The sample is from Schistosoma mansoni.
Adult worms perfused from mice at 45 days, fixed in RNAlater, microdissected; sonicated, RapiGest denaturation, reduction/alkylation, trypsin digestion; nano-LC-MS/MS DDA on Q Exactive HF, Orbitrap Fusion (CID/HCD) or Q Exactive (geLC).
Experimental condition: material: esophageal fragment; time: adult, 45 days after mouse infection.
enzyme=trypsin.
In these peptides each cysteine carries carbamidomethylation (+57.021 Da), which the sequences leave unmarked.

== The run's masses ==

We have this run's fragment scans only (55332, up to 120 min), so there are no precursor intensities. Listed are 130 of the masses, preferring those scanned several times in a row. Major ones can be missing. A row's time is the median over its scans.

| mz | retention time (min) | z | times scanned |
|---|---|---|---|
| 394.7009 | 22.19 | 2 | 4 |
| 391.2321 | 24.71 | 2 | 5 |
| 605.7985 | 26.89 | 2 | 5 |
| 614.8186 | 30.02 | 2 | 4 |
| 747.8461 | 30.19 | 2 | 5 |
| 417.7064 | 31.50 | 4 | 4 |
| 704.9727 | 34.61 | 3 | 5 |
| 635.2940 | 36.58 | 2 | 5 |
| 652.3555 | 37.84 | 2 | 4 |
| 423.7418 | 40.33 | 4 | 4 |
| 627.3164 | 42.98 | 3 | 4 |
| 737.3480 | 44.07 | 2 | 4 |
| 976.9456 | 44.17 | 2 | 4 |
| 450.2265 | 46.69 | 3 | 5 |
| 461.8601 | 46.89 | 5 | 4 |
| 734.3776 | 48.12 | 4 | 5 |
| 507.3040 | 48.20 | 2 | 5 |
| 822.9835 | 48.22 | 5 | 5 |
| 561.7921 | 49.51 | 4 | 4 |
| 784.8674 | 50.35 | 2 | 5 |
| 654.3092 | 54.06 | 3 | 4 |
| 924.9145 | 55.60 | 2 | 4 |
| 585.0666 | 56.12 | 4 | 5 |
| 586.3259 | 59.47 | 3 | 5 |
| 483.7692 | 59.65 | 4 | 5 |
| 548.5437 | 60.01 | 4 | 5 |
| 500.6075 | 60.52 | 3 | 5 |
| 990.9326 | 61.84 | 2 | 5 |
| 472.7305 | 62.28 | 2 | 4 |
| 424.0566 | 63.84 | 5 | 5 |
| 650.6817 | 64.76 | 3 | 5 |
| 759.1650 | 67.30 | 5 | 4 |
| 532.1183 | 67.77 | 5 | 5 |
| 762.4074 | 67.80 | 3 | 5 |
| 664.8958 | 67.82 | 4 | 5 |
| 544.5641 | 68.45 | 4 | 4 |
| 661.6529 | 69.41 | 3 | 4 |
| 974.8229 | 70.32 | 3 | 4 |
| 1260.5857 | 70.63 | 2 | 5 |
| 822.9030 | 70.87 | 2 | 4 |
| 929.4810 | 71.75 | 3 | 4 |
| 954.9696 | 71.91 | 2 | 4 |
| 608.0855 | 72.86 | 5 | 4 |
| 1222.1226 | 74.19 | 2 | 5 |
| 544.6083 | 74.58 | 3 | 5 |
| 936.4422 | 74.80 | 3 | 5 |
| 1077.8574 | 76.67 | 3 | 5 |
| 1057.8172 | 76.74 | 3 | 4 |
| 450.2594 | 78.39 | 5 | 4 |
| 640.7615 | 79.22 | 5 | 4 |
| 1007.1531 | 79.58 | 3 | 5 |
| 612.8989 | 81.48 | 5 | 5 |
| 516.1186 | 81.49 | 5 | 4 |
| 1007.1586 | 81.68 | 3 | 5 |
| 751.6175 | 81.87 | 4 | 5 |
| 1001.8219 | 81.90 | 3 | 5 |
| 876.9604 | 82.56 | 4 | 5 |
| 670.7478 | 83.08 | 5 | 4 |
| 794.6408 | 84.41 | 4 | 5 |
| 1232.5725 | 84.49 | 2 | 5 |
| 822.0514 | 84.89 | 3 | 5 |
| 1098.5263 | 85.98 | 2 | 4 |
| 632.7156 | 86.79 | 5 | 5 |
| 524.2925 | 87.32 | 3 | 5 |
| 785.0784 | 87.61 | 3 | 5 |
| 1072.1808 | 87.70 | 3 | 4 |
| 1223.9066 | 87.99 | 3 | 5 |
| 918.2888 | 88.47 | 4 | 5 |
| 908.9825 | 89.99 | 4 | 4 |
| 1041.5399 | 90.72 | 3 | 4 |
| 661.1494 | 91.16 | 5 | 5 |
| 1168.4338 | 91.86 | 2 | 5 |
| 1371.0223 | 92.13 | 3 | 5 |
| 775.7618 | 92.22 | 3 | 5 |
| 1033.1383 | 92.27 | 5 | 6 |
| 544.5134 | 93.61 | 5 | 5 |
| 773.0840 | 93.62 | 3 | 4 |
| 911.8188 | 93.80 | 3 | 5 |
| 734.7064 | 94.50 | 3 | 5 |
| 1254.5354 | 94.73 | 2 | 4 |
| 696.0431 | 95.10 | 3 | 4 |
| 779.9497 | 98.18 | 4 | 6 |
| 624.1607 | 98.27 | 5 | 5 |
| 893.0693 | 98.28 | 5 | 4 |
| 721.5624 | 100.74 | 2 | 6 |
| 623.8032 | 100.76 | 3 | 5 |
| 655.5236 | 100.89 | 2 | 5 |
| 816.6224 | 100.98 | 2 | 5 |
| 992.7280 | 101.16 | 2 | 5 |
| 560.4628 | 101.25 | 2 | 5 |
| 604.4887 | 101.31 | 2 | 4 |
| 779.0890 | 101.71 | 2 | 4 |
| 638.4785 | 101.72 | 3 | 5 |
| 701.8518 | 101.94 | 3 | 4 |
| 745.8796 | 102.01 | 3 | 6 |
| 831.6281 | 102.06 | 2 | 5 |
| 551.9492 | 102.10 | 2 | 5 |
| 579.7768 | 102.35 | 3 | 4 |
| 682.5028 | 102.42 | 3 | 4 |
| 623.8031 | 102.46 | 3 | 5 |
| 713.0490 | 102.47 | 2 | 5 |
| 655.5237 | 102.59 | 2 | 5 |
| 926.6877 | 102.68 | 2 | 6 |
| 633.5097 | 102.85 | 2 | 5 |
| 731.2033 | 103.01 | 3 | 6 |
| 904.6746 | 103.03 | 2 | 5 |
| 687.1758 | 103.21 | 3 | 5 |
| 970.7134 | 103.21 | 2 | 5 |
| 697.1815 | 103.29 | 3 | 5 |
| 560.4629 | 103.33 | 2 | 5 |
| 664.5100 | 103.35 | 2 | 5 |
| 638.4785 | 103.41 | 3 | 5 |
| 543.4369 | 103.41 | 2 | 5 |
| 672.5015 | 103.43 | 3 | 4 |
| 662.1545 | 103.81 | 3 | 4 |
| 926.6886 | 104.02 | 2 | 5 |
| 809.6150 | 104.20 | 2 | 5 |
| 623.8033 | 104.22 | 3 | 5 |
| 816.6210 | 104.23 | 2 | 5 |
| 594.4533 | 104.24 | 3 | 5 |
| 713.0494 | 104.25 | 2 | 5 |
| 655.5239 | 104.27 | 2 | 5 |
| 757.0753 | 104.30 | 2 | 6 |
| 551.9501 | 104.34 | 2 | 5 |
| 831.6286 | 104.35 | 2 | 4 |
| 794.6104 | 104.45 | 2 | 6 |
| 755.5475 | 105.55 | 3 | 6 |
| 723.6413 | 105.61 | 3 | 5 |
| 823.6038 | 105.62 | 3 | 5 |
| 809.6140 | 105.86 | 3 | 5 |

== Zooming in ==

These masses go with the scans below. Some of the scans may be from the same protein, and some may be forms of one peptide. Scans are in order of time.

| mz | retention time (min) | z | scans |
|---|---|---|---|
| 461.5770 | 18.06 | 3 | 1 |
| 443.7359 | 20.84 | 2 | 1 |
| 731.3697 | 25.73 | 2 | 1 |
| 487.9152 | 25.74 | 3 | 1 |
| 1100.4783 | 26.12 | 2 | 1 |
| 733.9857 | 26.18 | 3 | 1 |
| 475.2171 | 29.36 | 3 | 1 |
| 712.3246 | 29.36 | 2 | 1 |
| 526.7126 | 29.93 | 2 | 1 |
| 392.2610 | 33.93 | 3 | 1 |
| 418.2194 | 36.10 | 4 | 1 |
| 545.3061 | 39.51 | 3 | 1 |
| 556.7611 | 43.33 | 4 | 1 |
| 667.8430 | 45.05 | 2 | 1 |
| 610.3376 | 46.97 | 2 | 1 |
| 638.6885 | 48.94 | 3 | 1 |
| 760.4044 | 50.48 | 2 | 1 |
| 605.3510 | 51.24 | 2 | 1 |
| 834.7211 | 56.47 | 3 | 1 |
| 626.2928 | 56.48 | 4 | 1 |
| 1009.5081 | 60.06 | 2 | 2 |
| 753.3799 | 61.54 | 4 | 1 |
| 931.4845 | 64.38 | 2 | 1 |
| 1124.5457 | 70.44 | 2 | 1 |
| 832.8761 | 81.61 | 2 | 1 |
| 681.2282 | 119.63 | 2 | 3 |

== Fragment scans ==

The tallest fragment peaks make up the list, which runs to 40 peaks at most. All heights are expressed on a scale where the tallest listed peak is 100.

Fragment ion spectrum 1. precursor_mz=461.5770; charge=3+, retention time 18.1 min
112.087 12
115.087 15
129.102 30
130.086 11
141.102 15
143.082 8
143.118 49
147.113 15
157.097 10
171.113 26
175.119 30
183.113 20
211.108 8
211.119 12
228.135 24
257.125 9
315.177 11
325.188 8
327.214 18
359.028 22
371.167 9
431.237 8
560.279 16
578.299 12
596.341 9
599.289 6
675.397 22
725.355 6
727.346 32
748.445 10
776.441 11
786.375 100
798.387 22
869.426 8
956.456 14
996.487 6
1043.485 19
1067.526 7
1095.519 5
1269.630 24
Peak annotations:
* 112.087 = R-NH3 immonium
* 175.119 = y1
* 211.108 = b2-NH3
* 228.135 = b2
* 257.125 = internal NAA
* 431.237 = y3
* 560.279 = y4
* 578.299 = y10^2
* 786.375 = y6
* 996.487 = y8-NH3
* 1067.526 = y9-NH3
* 1269.630 = y11
Peptide: INAAARPEEQQR
Conf.: firm
Other candidates: none
From: GMP synthase (glutamine-hydrolyzing) (G4M0Y0)
Probable second peptide in the scan: GIRPPPGTK/2 at m/z 461.78, with y1 147.113, b2 171.113, b3 327.214, y6 596.341, b7 675.397, b8 776.441

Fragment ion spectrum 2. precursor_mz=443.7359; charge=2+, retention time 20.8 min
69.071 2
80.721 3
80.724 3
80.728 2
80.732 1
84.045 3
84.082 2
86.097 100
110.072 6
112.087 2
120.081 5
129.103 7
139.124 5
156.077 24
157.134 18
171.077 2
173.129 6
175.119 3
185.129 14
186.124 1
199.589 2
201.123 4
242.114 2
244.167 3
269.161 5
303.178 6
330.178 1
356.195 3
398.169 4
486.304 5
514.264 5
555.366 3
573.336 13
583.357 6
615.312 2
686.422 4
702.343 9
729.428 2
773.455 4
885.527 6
Peak annotations:
* 86.097 = L/I immonium
* 110.072 = H immonium
* 156.077 = y1
* 157.134 = a2
* 185.129 = b2
* 244.167 = a3
* 269.161 = y2
* 356.195 = y3
* 514.264 = y5
* 615.312 = y6
* 702.343 = y7
Peptide: IASTASSIH
Conf.: firm
Other candidates: none
From: Large ribosomal subunit protein uL14 (G4V5P5)
Probable second peptide in the scan: LSLSGGKPK/2 at m/z 443.77, with b2 201.123, y5 486.304, y6 573.336, y7 686.422, y8 773.455

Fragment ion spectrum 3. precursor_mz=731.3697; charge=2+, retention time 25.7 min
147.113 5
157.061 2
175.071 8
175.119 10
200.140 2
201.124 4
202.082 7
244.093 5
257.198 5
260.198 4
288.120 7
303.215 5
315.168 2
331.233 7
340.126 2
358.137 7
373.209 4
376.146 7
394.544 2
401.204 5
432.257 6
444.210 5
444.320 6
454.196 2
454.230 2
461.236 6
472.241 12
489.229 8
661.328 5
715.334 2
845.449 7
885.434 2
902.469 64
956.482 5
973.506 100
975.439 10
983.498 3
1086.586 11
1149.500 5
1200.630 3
Peak annotations:
* 157.061 = b2-H2O
* 175.071 = b2
* 175.119 = y1
* 202.082 = internal SN
* 244.093 = b3-H2O
* 303.215 = y2
* 315.168 = internal SNI
* 358.137 = b4-H2O
* 376.146 = b4
* 432.257 = y3
* 461.236 = a5
* 489.229 = b5
* 661.328 = y5
* 715.334 = y6-NH3
* 845.449 = y7
* 885.434 = y8-NH3
* 902.469 = y8
* 956.482 = y9-NH3
* 973.506 = y9
* 1086.586 = y10
* 1200.630 = y11
Peptide: SSSNIAGIANDEKR
Conf.: firm
Other candidates: none
From: GMP synthase (glutamine-hydrolyzing) (G4M0Y0)

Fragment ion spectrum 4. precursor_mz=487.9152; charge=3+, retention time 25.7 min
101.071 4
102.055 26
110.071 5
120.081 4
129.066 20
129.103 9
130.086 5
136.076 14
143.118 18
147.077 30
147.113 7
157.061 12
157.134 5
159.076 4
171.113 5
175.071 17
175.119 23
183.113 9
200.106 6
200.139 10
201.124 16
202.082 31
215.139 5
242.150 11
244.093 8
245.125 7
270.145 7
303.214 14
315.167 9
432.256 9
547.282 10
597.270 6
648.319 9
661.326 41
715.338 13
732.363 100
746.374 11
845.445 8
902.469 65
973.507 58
Same neutral mass as scan 3, in a different charge state and at about the same time. Recurring here: that scan's b2, y1, y2, y3, y5, y7, y8 and y9.
Peak annotations:
* 101.071 = internal AG-CO
* 102.055 = E immonium
* 129.066 = internal AG
* 143.118 = internal GI-CO
* 147.077 = a2
* 157.061 = b2-H2O
* 171.113 = internal GI
* 175.071 = b2
* 175.119 = y1
* 202.082 = internal SN
* 242.150 = internal IAG
* 244.093 = b3-H2O
* 303.214 = y2
* 315.167 = internal SNI
* 432.256 = y3
* 547.282 = y4
* 661.326 = y5
* 715.338 = y6-NH3
* 732.363 = y6
* 845.445 = y7
* 902.469 = y8
* 973.507 = y9
Peptide: SSSNIAGIANDEKR
Conf.: firm
Other candidates: none
From: GMP synthase (glutamine-hydrolyzing) (G4M0Y0)

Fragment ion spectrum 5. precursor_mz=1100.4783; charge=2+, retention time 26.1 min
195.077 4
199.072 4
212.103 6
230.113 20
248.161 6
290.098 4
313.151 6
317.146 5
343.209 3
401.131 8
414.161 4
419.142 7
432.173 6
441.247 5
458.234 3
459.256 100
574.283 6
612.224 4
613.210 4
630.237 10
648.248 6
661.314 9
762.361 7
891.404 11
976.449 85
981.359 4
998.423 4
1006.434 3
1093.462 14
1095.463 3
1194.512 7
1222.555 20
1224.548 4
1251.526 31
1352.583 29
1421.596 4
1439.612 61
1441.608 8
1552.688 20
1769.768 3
Peak annotations:
* 212.103 = b2-H2O
* 230.113 = b2
* 248.161 = y2
* 290.098 = internal SDS
* 313.151 = internal PNT
* 317.146 = b3
* 414.161 = b4-H2O
* 419.142 = internal SDSE
* 432.173 = b4
* 441.247 = y4-H2O
* 459.256 = y4
* 574.283 = y5
* 630.237 = b6-H2O
* 648.248 = b6
* 661.314 = y6
* 762.361 = y7
* 891.404 = y8
* 1006.434 = b10
* 1093.462 = y10
* 1194.512 = b12
* 1251.526 = y12
* 1352.583 = y13
* 1421.596 = y14-H2O
* 1439.612 = y14
* 1552.688 = y15
Peptide: TQSDSEISTGTSDETSDPNTK
Conf.: firm
Other candidates: none
From: GMP synthase (glutamine-hydrolyzing) (G4M0Y0)

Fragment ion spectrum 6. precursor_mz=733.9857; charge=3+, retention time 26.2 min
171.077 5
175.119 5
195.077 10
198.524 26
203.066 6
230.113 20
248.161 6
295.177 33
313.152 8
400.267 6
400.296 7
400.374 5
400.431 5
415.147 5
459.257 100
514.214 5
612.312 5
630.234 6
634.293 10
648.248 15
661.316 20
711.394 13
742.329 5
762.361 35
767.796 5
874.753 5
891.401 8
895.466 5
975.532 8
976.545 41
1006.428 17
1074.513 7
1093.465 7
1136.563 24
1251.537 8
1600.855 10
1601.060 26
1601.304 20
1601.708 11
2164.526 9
Same neutral mass as scan 5, at another charge and at about the same time. Recurring here: scan 5's b10, y2, y4, y6, y7, y8, y10 and y12.
Peak annotations:
* 203.066 = internal SD
* 230.113 = b2
* 248.161 = y2
* 313.152 = internal PNT
* 415.147 = b4-NH3
* 459.257 = y4
* 630.234 = b6-H2O
* 648.248 = b6
* 661.316 = y6
* 762.361 = y7
* 891.401 = y8
* 1006.428 = b10
* 1093.465 = y10
* 1251.537 = y12
Peptide: TQSDSEISTGTSDETSDPNTK
Conf.: firm
Other candidates: none
From: GMP synthase (glutamine-hydrolyzing) (G4M0Y0)

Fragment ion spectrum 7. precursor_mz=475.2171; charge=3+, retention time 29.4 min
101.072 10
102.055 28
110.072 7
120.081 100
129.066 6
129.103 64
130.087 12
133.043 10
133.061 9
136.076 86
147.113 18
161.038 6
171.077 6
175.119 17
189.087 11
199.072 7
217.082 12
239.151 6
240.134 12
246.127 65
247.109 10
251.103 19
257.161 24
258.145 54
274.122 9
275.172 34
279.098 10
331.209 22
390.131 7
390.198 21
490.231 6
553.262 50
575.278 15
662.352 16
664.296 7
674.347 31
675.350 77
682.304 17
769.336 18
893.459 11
Peak annotations:
* 101.072 = Q immonium
* 102.055 = E immonium
* 120.081 = F immonium
* 129.103 = y1-H2O
* 130.087 = y1-NH3
* 136.076 = Y immonium
* 147.113 = y1
* 171.077 = internal TS-H2O
* 189.087 = internal TS
* 199.072 = internal SE-H2O
* 217.082 = internal SE
* 251.103 = internal DY-CO
* 257.161 = y2-H2O
* 258.145 = y2-NH3
* 275.172 = y2
* 279.098 = internal DY
* 390.198 = y3
* 553.262 = y4
* 664.296 = y5-H2O
* 682.304 = y5
* 769.336 = y6
Peptide: FKDYTSEYDQK
Conf.: firm
Other candidates: none
From: Prefoldin subunit 4 (A0A5K4F547)

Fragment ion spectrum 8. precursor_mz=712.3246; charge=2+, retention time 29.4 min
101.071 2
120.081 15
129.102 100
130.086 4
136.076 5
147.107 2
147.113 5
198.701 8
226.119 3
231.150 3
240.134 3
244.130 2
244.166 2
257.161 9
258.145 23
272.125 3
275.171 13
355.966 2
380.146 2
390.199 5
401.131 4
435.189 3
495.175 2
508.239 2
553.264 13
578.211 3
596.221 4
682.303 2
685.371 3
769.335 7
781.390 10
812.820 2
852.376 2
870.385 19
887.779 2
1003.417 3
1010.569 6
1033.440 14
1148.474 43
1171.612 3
The same neutral mass as scan 7, in a different charge state and at about the same time. The peaks in common include scan 7's y1, y2, y3, y4, y5 and y6.
Peak annotations:
* 101.071 = Q immonium
* 120.081 = F immonium
* 129.102 = y1-H2O
* 130.086 = y1-NH3
* 136.076 = Y immonium
* 147.113 = y1
* 244.130 = internal KD
* 257.161 = y2-H2O
* 258.145 = y2-NH3
* 275.171 = y2
* 380.146 = internal DYT
* 390.199 = y3
* 495.175 = internal SEYD
* 508.239 = internal KDYT
* 553.264 = y4
* 682.303 = y5
* 769.335 = y6
* 852.376 = y7-H2O
* 870.385 = y7
* 1033.440 = y8
* 1148.474 = y9
Peptide: FKDYTSEYDQK
Conf.: firm
Other candidates: none
From: Prefoldin subunit 4 (A0A5K4F547)

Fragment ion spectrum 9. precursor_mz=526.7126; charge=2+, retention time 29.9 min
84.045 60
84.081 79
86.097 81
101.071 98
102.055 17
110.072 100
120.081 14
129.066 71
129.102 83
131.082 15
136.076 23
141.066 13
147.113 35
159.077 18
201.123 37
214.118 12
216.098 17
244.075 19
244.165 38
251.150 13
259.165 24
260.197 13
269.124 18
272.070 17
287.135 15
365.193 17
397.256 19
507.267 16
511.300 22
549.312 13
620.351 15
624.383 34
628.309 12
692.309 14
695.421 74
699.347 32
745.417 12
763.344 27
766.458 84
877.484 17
Peak annotations:
* 84.045 = E-H2O immonium
* 84.081 = K-NH3 immonium
* 102.055 = a1
* 129.102 = y1-H2O
* 147.113 = y1
* 244.165 = y2
* 272.070 = b2-H2O
* 628.309 = y5-CH4SO
* 692.309 = y5
* 699.347 = y6-CH4SO
* 763.344 = y6
Peptide: ECADM(ox)WPK
Conf.: good
Other candidates: none
From: Large ribosomal subunit protein uL14 (G4V5P5)

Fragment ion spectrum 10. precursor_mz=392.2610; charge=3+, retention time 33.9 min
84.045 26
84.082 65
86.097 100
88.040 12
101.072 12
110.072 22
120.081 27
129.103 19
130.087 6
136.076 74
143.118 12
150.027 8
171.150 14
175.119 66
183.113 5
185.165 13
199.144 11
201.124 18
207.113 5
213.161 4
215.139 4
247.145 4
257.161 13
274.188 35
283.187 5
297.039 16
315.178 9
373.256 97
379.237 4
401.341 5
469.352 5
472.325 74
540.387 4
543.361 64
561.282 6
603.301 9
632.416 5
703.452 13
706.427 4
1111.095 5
Peak annotations:
* 84.082 = K-NH3 immonium
* 86.097 = L/I immonium
* 129.103 = b2^2
* 136.076 = Y immonium
* 171.150 = internal VV-CO
* 175.119 = y1
* 185.165 = internal VL-CO
* 199.144 = internal VV
* 213.161 = internal VL
* 257.161 = y2-NH3
* 274.188 = y2
* 373.256 = y3
* 469.352 = b4
* 472.325 = y4
* 543.361 = y5
* 632.416 = b5
* 703.452 = b6
* 706.427 = y6
Peptide: KKVLYAVVVR
Conf.: firm
Other candidates: none
From: Large ribosomal subunit protein uL14 (G4V5P5)

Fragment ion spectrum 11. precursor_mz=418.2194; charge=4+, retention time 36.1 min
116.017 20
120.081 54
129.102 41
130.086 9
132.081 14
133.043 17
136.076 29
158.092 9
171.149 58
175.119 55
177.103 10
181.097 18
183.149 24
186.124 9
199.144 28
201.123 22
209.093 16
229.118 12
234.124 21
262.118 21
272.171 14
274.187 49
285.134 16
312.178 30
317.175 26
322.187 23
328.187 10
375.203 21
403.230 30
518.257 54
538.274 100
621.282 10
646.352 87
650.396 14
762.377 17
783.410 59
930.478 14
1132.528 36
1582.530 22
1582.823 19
Peak annotations:
* 120.081 = F immonium
* 158.092 = y1-NH3
* 171.149 = a2
* 175.119 = y1
* 199.144 = b2
* 201.123 = internal LS
* 229.118 = internal VE
* 274.187 = y2
* 285.134 = internal FH
* 328.187 = b3
* 403.230 = y3
* 518.257 = y4
* 646.352 = y5
* 783.410 = y6
* 930.478 = y7
* 1132.528 = y9
Peptide: VVEPLSDFHKDEVR
Conf.: firm
Other candidates: none
From: GMP synthase (glutamine-hydrolyzing) (G4M0Y0)

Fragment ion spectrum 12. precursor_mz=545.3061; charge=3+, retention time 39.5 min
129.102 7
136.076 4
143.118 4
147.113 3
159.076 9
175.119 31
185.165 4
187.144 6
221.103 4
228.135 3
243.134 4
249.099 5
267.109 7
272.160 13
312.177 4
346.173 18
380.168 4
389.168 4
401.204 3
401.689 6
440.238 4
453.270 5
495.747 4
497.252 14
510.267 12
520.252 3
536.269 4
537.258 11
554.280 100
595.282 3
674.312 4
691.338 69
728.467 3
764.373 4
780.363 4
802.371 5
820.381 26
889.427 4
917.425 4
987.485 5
Peak annotations:
* 129.102 = y1-H2O
* 147.113 = y1
* 221.103 = b2-H2O
* 674.312 = b6-H2O
* 728.467 = y6
* 889.427 = b8-NH3
* 987.485 = b9-H2O
Peptide: THHNTTTLVQILQK
Conf.: tentative
Other candidates: none
From: GMP synthase (glutamine-hydrolyzing) (G4M0Y0), if the peptide is right

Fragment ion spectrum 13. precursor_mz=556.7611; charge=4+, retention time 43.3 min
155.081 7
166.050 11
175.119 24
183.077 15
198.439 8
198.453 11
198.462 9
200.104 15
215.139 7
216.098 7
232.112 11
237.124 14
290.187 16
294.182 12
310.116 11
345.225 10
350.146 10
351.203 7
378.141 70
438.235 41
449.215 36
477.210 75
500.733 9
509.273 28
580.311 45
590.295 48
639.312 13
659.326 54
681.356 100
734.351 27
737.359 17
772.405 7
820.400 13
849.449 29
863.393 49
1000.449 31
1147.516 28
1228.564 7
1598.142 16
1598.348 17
Peak annotations:
* 216.098 = internal ASG
* 294.182 = y2
* 310.116 = internal HGD
* 350.146 = a3
* 351.203 = y3
* 378.141 = b3
* 438.235 = y4
* 449.215 = a4
* 477.210 = b4
* 509.273 = y5
* 580.311 = y6
* 590.295 = b5
* 681.356 = y7
* 737.359 = b6
* 820.400 = b7-H2O
* 1147.516 = b10
Peptide: (pyro)-QEHVLFTHGDHCVTAASGFK
Conf.: firm
Other candidates: none
From: GMP synthase (glutamine-hydrolyzing) (G4M0Y0)

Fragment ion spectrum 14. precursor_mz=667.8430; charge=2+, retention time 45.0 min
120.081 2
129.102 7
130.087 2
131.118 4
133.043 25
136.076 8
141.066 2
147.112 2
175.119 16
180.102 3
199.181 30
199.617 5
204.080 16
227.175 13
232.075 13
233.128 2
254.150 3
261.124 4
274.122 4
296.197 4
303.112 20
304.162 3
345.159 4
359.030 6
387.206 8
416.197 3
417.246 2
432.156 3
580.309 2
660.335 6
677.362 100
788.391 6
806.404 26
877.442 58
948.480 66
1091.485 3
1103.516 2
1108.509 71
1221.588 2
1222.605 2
Peak annotations:
* 133.043 = C(cam) immonium
* 136.076 = Y immonium
* 175.119 = y1
* 199.181 = a2
* 204.080 = internal CA-CO
* 227.175 = b2
* 232.075 = internal CA
* 233.128 = internal PY-CO
* 261.124 = internal PY
* 274.122 = internal LC
* 303.112 = internal CAA
* 304.162 = y2
* 345.159 = internal LCA
* 387.206 = b3
* 416.197 = internal LCAA
* 417.246 = y3
* 432.156 = internal CAAE
* 580.309 = y4
* 660.335 = y5-NH3
* 677.362 = y5
* 788.391 = y6-H2O
* 806.404 = y6
* 877.442 = y7
* 948.480 = y8
* 1091.485 = y9-NH3
* 1108.509 = y9
* 1221.588 = y10
Peptide: ILCAAEPYIER
Conf.: firm
Other candidates: none
From: GMP synthase (glutamine-hydrolyzing) (G4M0Y0)

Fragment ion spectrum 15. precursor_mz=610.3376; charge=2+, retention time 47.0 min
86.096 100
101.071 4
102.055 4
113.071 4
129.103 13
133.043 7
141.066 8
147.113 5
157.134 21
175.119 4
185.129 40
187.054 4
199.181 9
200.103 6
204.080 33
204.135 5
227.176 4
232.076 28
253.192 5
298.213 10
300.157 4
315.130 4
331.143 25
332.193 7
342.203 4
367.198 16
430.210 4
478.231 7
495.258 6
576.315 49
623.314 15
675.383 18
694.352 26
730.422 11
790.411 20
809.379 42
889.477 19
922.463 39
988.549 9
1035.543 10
Peak annotations:
* 86.096 = L/I immonium
* 101.071 = Q immonium
* 129.103 = y1-H2O
* 147.113 = y1
* 157.134 = a2
* 185.129 = b2
* 199.181 = internal IL-CO
* 200.103 = internal AQ
* 204.135 = y2
* 227.176 = internal IL
* 298.213 = b3
* 300.157 = internal LDA
* 315.130 = internal DAGA
* 342.203 = internal ILD
* 367.198 = y3
* 478.231 = y4-NH3
* 495.258 = y4
* 623.314 = y6
* 694.352 = y7
* 809.379 = y8
* 922.463 = y9
* 1035.543 = y10
Peptide: IAILDAGAQYGK
Conf.: firm
Other candidates: none
From: GMP synthase (glutamine-hydrolyzing) (G4M0Y0)

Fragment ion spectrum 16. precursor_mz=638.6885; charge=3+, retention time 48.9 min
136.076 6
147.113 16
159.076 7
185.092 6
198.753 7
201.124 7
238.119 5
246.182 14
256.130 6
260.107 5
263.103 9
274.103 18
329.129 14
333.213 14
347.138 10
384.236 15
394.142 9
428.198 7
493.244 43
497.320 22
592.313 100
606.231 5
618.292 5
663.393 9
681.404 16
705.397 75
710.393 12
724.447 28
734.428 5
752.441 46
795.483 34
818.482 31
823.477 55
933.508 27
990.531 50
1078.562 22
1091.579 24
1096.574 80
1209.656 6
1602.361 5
Peak annotations:
* 147.113 = y1
* 159.076 = internal SA
* 185.092 = internal PS
* 238.119 = y4-H2O^2
* 246.182 = y2
* 256.130 = internal PSA
* 260.107 = internal VC
* 274.103 = internal TGD
* 329.129 = internal VCS-H2O
* 333.213 = y3
* 347.138 = internal VCS
* 384.236 = b3
* 493.244 = y4
* 497.320 = b4
* 592.313 = y5
* 663.393 = b6-H2O
* 681.404 = b6
* 705.397 = y6
* 724.447 = a7
* 734.428 = b7-H2O
* 752.441 = b7
* 795.483 = a8
* 818.482 = y7
* 823.477 = b8
* 933.508 = y8
* 990.531 = y9
* 1078.562 = b11-H2O
* 1091.579 = y10
* 1096.574 = b11
* 1209.656 = b12
Peptide: LNRLPSAATGDLIVCSVK
Conf.: firm
Other candidates: none
From: Large ribosomal subunit protein uL14 (G4V5P5)

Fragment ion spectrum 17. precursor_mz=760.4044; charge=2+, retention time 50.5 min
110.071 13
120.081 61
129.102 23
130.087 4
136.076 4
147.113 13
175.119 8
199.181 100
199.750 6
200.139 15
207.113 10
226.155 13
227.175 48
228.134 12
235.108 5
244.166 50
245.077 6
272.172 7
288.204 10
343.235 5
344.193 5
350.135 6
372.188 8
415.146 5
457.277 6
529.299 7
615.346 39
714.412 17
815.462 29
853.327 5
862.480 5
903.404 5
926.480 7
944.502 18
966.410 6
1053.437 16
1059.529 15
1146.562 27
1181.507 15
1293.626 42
Peak annotations:
* 120.081 = F immonium
* 129.102 = y1-H2O
* 130.087 = y1-NH3
* 147.113 = y1
* 199.181 = a2
* 207.113 = internal FS-CO
* 226.155 = y2-H2O
* 227.175 = b2
* 235.108 = internal FS
* 244.166 = y2
* 245.077 = internal DE
* 343.235 = y3
* 350.135 = internal FSD
* 372.188 = internal VGTN
* 457.277 = y4
* 615.346 = y6
* 714.412 = y7
* 815.462 = y8
* 944.502 = y9
* 1059.529 = y10
* 1146.562 = y11
* 1293.626 = y12
Peptide: LIFSDETVGTNVPK
Conf.: firm
Other candidates: none
From: Elongation factor G, mitochondrial (A0A5K4F0D0)

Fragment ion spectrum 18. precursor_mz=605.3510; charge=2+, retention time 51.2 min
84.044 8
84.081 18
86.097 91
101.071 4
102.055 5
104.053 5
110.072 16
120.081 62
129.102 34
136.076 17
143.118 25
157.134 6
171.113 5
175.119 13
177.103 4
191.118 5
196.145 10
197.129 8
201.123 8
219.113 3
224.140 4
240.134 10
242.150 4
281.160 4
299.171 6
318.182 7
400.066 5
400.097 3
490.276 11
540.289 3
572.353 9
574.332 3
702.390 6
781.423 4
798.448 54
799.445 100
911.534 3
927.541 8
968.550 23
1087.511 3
Peak annotations:
* 84.044 = E-H2O immonium
* 86.097 = L/I immonium
* 101.071 = a1
* 102.055 = E immonium
* 175.119 = y1
* 224.140 = b2-H2O
* 242.150 = b2
* 281.160 = b3-H2O
* 299.171 = b3
* 572.353 = y5
* 781.423 = y7-NH3
* 798.448 = y7
* 911.534 = y8
* 968.550 = y9
Peptide: QLGLPEAIVNR
Conf.: firm
Other candidates: none
From: GMP synthase (glutamine-hydrolyzing) (G4M0Y0)
Probable second peptide in the scan: GIFAYGFEKPSAIQQR/3 at m/z 604.65, with b2 171.113, b3 318.182, y6 702.390, y7 799.445, y8 927.541

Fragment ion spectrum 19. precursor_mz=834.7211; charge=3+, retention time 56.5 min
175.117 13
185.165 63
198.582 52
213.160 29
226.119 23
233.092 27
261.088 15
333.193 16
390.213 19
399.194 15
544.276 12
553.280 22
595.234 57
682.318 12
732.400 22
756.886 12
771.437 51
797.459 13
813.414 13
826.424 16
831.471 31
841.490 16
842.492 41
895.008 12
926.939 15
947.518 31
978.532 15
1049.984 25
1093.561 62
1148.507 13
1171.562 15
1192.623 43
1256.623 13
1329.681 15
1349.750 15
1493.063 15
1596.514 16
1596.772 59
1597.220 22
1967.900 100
Peak annotations:
* 261.088 = b2-NH3
* 333.193 = y2
* 390.213 = y3
* 553.280 = y4
* 682.318 = y5
* 926.939 = y16^2
* 1967.900 = y17
Peptide: YNKEDGLSDLDRELGDEYGWK
Conf.: good
Other candidates: none
From: Transmembrane 9 superfamily member (A0A5K4F5T6)

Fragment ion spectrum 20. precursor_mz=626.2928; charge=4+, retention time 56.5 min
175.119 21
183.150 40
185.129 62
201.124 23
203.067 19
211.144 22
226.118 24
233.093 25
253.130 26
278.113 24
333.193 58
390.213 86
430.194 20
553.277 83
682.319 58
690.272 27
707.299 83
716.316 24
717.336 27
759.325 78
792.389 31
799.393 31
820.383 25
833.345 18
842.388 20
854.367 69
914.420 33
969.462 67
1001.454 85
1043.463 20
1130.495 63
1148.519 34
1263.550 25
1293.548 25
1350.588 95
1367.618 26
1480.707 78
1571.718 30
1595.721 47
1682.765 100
Same neutral mass as scan 19, in a different charge state and at about the same time. Shared peaks include scan 19's y2, y3, y4 and y5.
Peak annotations:
* 201.124 = internal LS
* 203.067 = internal SD
* 278.113 = b2
* 333.193 = y2
* 390.213 = y3
* 430.194 = internal KEDG
* 553.277 = y4
* 682.319 = y5
* 690.272 = b6-NH3
* 707.299 = b6
* 792.389 = a7
* 820.383 = b7
* 854.367 = y7
* 1350.588 = y11-NH3
* 1367.618 = y11
* 1480.707 = y12
* 1595.721 = y13
* 1682.765 = y14
Peptide: YNKEDGLSDLDRELGDEYGWK
Conf.: firm
Other candidates: none
From: Transmembrane 9 superfamily member (A0A5K4F5T6)

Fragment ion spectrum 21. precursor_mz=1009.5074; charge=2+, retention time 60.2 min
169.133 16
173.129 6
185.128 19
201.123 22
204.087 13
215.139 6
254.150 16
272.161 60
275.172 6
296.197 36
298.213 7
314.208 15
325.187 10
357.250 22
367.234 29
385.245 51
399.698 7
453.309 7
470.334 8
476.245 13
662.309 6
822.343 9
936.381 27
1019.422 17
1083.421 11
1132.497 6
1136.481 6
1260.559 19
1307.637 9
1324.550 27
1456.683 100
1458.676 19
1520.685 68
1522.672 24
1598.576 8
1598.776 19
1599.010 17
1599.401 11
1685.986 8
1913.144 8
Peak annotations:
* 173.129 = a2
* 185.128 = internal LA
* 201.123 = b2
* 254.150 = internal PVG
* 272.161 = internal SLA
* 275.172 = y3
* 296.197 = b3-H2O
* 298.213 = internal LAL
* 314.208 = b3
* 325.187 = internal PVGA
* 357.250 = a4
* 367.234 = b4-H2O
* 385.245 = b4
* 476.245 = y5
* 662.309 = y7
* 822.343 = y8
* 936.381 = y9
* 1019.422 = y10-CH4SO
* 1083.421 = y10
* 1260.559 = y13-CH4SO
* 1324.550 = y13
* 1456.683 = y15-CH4SO
* 1520.685 = y15
Peptide: ISLALPVGAIM(ox)NCADNSGAK
Conf.: firm
Other candidates: none
From: Large ribosomal subunit protein uL14 (G4V5P5)

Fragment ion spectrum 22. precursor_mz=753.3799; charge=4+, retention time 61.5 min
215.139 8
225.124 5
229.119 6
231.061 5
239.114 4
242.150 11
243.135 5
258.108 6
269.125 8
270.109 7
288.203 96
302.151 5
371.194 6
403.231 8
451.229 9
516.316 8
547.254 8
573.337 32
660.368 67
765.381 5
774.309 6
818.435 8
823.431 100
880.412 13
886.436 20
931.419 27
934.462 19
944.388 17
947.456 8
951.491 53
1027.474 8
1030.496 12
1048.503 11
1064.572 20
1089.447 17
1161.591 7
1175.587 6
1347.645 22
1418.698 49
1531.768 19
Peak annotations:
* 215.139 = internal TL
* 225.124 = internal IE-H2O
* 229.119 = internal ID
* 239.114 = internal HT
* 242.150 = internal LQ
* 243.135 = internal IE
* 258.108 = internal GEA
* 288.203 = y2
* 371.194 = internal ELQ
* 403.231 = y3
* 516.316 = y4
* 573.337 = y5
* 660.368 = y6
* 823.431 = y7
* 934.462 = y8-NH3
* 947.456 = b8
* 951.491 = y8
* 1030.496 = b9-H2O
* 1048.503 = b9
* 1064.572 = y9
* 1161.591 = b10
* 1347.645 = b12
* 1418.698 = b13
* 1531.768 = b14
Peptide: ISIEHTHETLGEALQGTELQYSGIDIR
Conf.: good
Other candidates: none
From: Transmembrane 9 superfamily member (A0A5K4F5T6)

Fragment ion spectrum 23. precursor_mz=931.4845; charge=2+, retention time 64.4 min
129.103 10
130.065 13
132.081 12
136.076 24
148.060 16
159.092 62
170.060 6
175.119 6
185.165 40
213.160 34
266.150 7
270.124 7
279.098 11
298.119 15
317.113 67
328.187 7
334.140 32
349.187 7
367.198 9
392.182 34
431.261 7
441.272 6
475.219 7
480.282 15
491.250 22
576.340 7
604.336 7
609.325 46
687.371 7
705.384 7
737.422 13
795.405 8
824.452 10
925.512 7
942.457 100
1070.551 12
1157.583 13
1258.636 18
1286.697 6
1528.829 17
Peak annotations:
* 136.076 = Y immonium
* 148.060 = y1
* 159.092 = W immonium
* 185.165 = a2
* 213.160 = b2
* 266.150 = internal PPA
* 279.098 = internal YD
* 334.140 = y2
* 367.198 = internal PPAT
* 392.182 = internal LYD
* 480.282 = internal PPATI
* 491.250 = b4
* 576.340 = a5
* 604.336 = b5
* 609.325 = internal PPATIE
* 687.371 = b6-H2O
* 705.384 = b6
* 942.457 = y8
* 1070.551 = y9
* 1157.583 = y10
* 1258.636 = y11
* 1286.697 = b12
* 1528.829 = b14
Peptide: VLYDLTSKPPATIEWE
Conf.: firm
Other candidates: none
From: GMP synthase (glutamine-hydrolyzing) (G4M0Y0)

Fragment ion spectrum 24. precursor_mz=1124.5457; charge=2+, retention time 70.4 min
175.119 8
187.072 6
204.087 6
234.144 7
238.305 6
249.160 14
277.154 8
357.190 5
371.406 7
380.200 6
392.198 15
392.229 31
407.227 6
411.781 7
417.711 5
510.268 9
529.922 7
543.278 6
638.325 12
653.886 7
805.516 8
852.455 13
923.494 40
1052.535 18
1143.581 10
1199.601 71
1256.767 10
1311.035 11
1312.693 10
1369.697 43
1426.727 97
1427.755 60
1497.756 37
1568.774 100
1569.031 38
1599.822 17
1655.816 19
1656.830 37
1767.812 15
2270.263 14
Peak annotations: no assignments
Peptide: none found

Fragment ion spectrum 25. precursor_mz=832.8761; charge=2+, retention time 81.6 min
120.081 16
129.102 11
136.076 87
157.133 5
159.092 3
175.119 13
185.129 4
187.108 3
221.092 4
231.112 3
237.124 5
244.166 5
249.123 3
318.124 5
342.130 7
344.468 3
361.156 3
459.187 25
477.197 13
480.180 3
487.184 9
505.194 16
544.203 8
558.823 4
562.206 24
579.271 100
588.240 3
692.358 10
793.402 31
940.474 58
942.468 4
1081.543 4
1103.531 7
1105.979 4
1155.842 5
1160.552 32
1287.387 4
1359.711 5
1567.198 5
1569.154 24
Peak annotations:
* 120.081 = F immonium
* 136.076 = Y immonium
* 175.119 = y1
* 221.092 = internal YG
* 231.112 = internal FT-H2O
* 249.123 = internal FT
* 318.124 = y2-NH3
* 342.130 = b3
* 477.197 = a4
* 487.184 = b4-H2O
* 505.194 = b4
* 544.203 = b5-H2O
* 562.206 = b5
* 579.271 = y4
* 692.358 = y5
* 793.402 = y6
* 940.474 = y7
* 1103.531 = y8
* 1160.552 = y9
Peptide: (pyro)-QETYGYFTLPFCR
Conf.: firm
Other candidates: none
From: Transmembrane 9 superfamily member (A0A5K4F5T6)

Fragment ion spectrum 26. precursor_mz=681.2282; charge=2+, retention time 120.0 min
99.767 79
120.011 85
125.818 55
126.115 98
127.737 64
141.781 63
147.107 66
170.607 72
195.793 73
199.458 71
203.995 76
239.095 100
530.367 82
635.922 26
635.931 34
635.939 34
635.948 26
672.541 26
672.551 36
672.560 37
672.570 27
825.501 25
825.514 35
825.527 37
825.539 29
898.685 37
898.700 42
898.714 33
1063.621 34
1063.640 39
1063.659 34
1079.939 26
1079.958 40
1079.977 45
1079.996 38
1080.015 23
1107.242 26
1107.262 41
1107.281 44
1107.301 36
Peak annotations: no assignments
Peptide: not identified

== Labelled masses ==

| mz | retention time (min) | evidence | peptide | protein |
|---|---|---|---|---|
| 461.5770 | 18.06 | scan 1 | INAAARPEEQQR | GMP synthase (glutamine-hydrolyzing) (G4M0Y0) |
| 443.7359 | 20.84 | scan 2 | IASTASSIH | Large ribosomal subunit protein uL14 (G4V5P5) |
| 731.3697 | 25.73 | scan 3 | SSSNIAGIANDEKR | GMP synthase (glutamine-hydrolyzing) (G4M0Y0) |
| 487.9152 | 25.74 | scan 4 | SSSNIAGIANDEKR | GMP synthase (glutamine-hydrolyzing) (G4M0Y0) |
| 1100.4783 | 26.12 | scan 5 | TQSDSEISTGTSDETSDPNTK | GMP synthase (glutamine-hydrolyzing) (G4M0Y0) |
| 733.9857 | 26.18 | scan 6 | TQSDSEISTGTSDETSDPNTK | GMP synthase (glutamine-hydrolyzing) (G4M0Y0) |
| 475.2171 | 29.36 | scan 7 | FKDYTSEYDQK | Prefoldin subunit 4 (A0A5K4F547) |
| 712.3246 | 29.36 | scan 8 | FKDYTSEYDQK | Prefoldin subunit 4 (A0A5K4F547) |
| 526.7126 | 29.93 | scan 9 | ECADM(ox)WPK | Large ribosomal subunit protein uL14 (G4V5P5) |
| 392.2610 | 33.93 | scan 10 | KKVLYAVVVR | Large ribosomal subunit protein uL14 (G4V5P5) |
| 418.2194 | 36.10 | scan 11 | VVEPLSDFHKDEVR | GMP synthase (glutamine-hydrolyzing) (G4M0Y0) |
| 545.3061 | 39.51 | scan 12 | THHNTTTLVQILQK (uncertain) | GMP synthase (glutamine-hydrolyzing) (G4M0Y0), if the peptide is right |
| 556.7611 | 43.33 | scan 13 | (pyro)-QEHVLFTHGDHCVTAASGFK | GMP synthase (glutamine-hydrolyzing) (G4M0Y0) |
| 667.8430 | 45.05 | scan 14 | ILCAAEPYIER | GMP synthase (glutamine-hydrolyzing) (G4M0Y0) |
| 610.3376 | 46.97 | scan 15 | IAILDAGAQYGK | GMP synthase (glutamine-hydrolyzing) (G4M0Y0) |
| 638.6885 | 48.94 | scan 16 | LNRLPSAATGDLIVCSVK | Large ribosomal subunit protein uL14 (G4V5P5) |
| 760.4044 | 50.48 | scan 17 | LIFSDETVGTNVPK | Elongation factor G, mitochondrial (A0A5K4F0D0) |
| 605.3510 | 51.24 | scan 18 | QLGLPEAIVNR | GMP synthase (glutamine-hydrolyzing) (G4M0Y0) |
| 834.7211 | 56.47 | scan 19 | YNKEDGLSDLDRELGDEYGWK | Transmembrane 9 superfamily member (A0A5K4F5T6) |
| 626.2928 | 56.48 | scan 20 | YNKEDGLSDLDRELGDEYGWK | Transmembrane 9 superfamily member (A0A5K4F5T6) |
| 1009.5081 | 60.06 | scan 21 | ISLALPVGAIM(ox)NCADNSGAK | Large ribosomal subunit protein uL14 (G4V5P5) |
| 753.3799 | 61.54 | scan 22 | ISIEHTHETLGEALQGTELQYSGIDIR | Transmembrane 9 superfamily member (A0A5K4F5T6) |
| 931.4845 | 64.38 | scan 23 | VLYDLTSKPPATIEWE | GMP synthase (glutamine-hydrolyzing) (G4M0Y0) |
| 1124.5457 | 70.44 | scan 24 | unknown | - |
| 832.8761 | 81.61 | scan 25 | (pyro)-QETYGYFTLPFCR | Transmembrane 9 superfamily member (A0A5K4F5T6) |
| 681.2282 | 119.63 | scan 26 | unknown | - |

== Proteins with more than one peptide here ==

- Scans 1, 3, 4, 5, 6, 11, 13, 14, 15, 18 and 23: 9 peptides of GMP synthase (glutamine-hydrolyzing) (G4M0Y0). These scans cover residues 4-15, 122-141, 146-159, 305-325, 451-464, 469-479, 491-501, 530-541 and 724-739 of its 739 residues. Scan 12 may belong here too.
- Scans 2, 9, 10, 16 and 21: 5 peptides of Large ribosomal subunit protein uL14 (G4V5P5). These scans cover residues 16-35, 49-66, 74-83 and 124-140 of its 140 residues.
- Scans 19, 20, 22 and 25: 3 peptides of Transmembrane 9 superfamily member (A0A5K4F5T6). These scans cover residues 45-57, 61-87 and 244-264 of its 578 residues.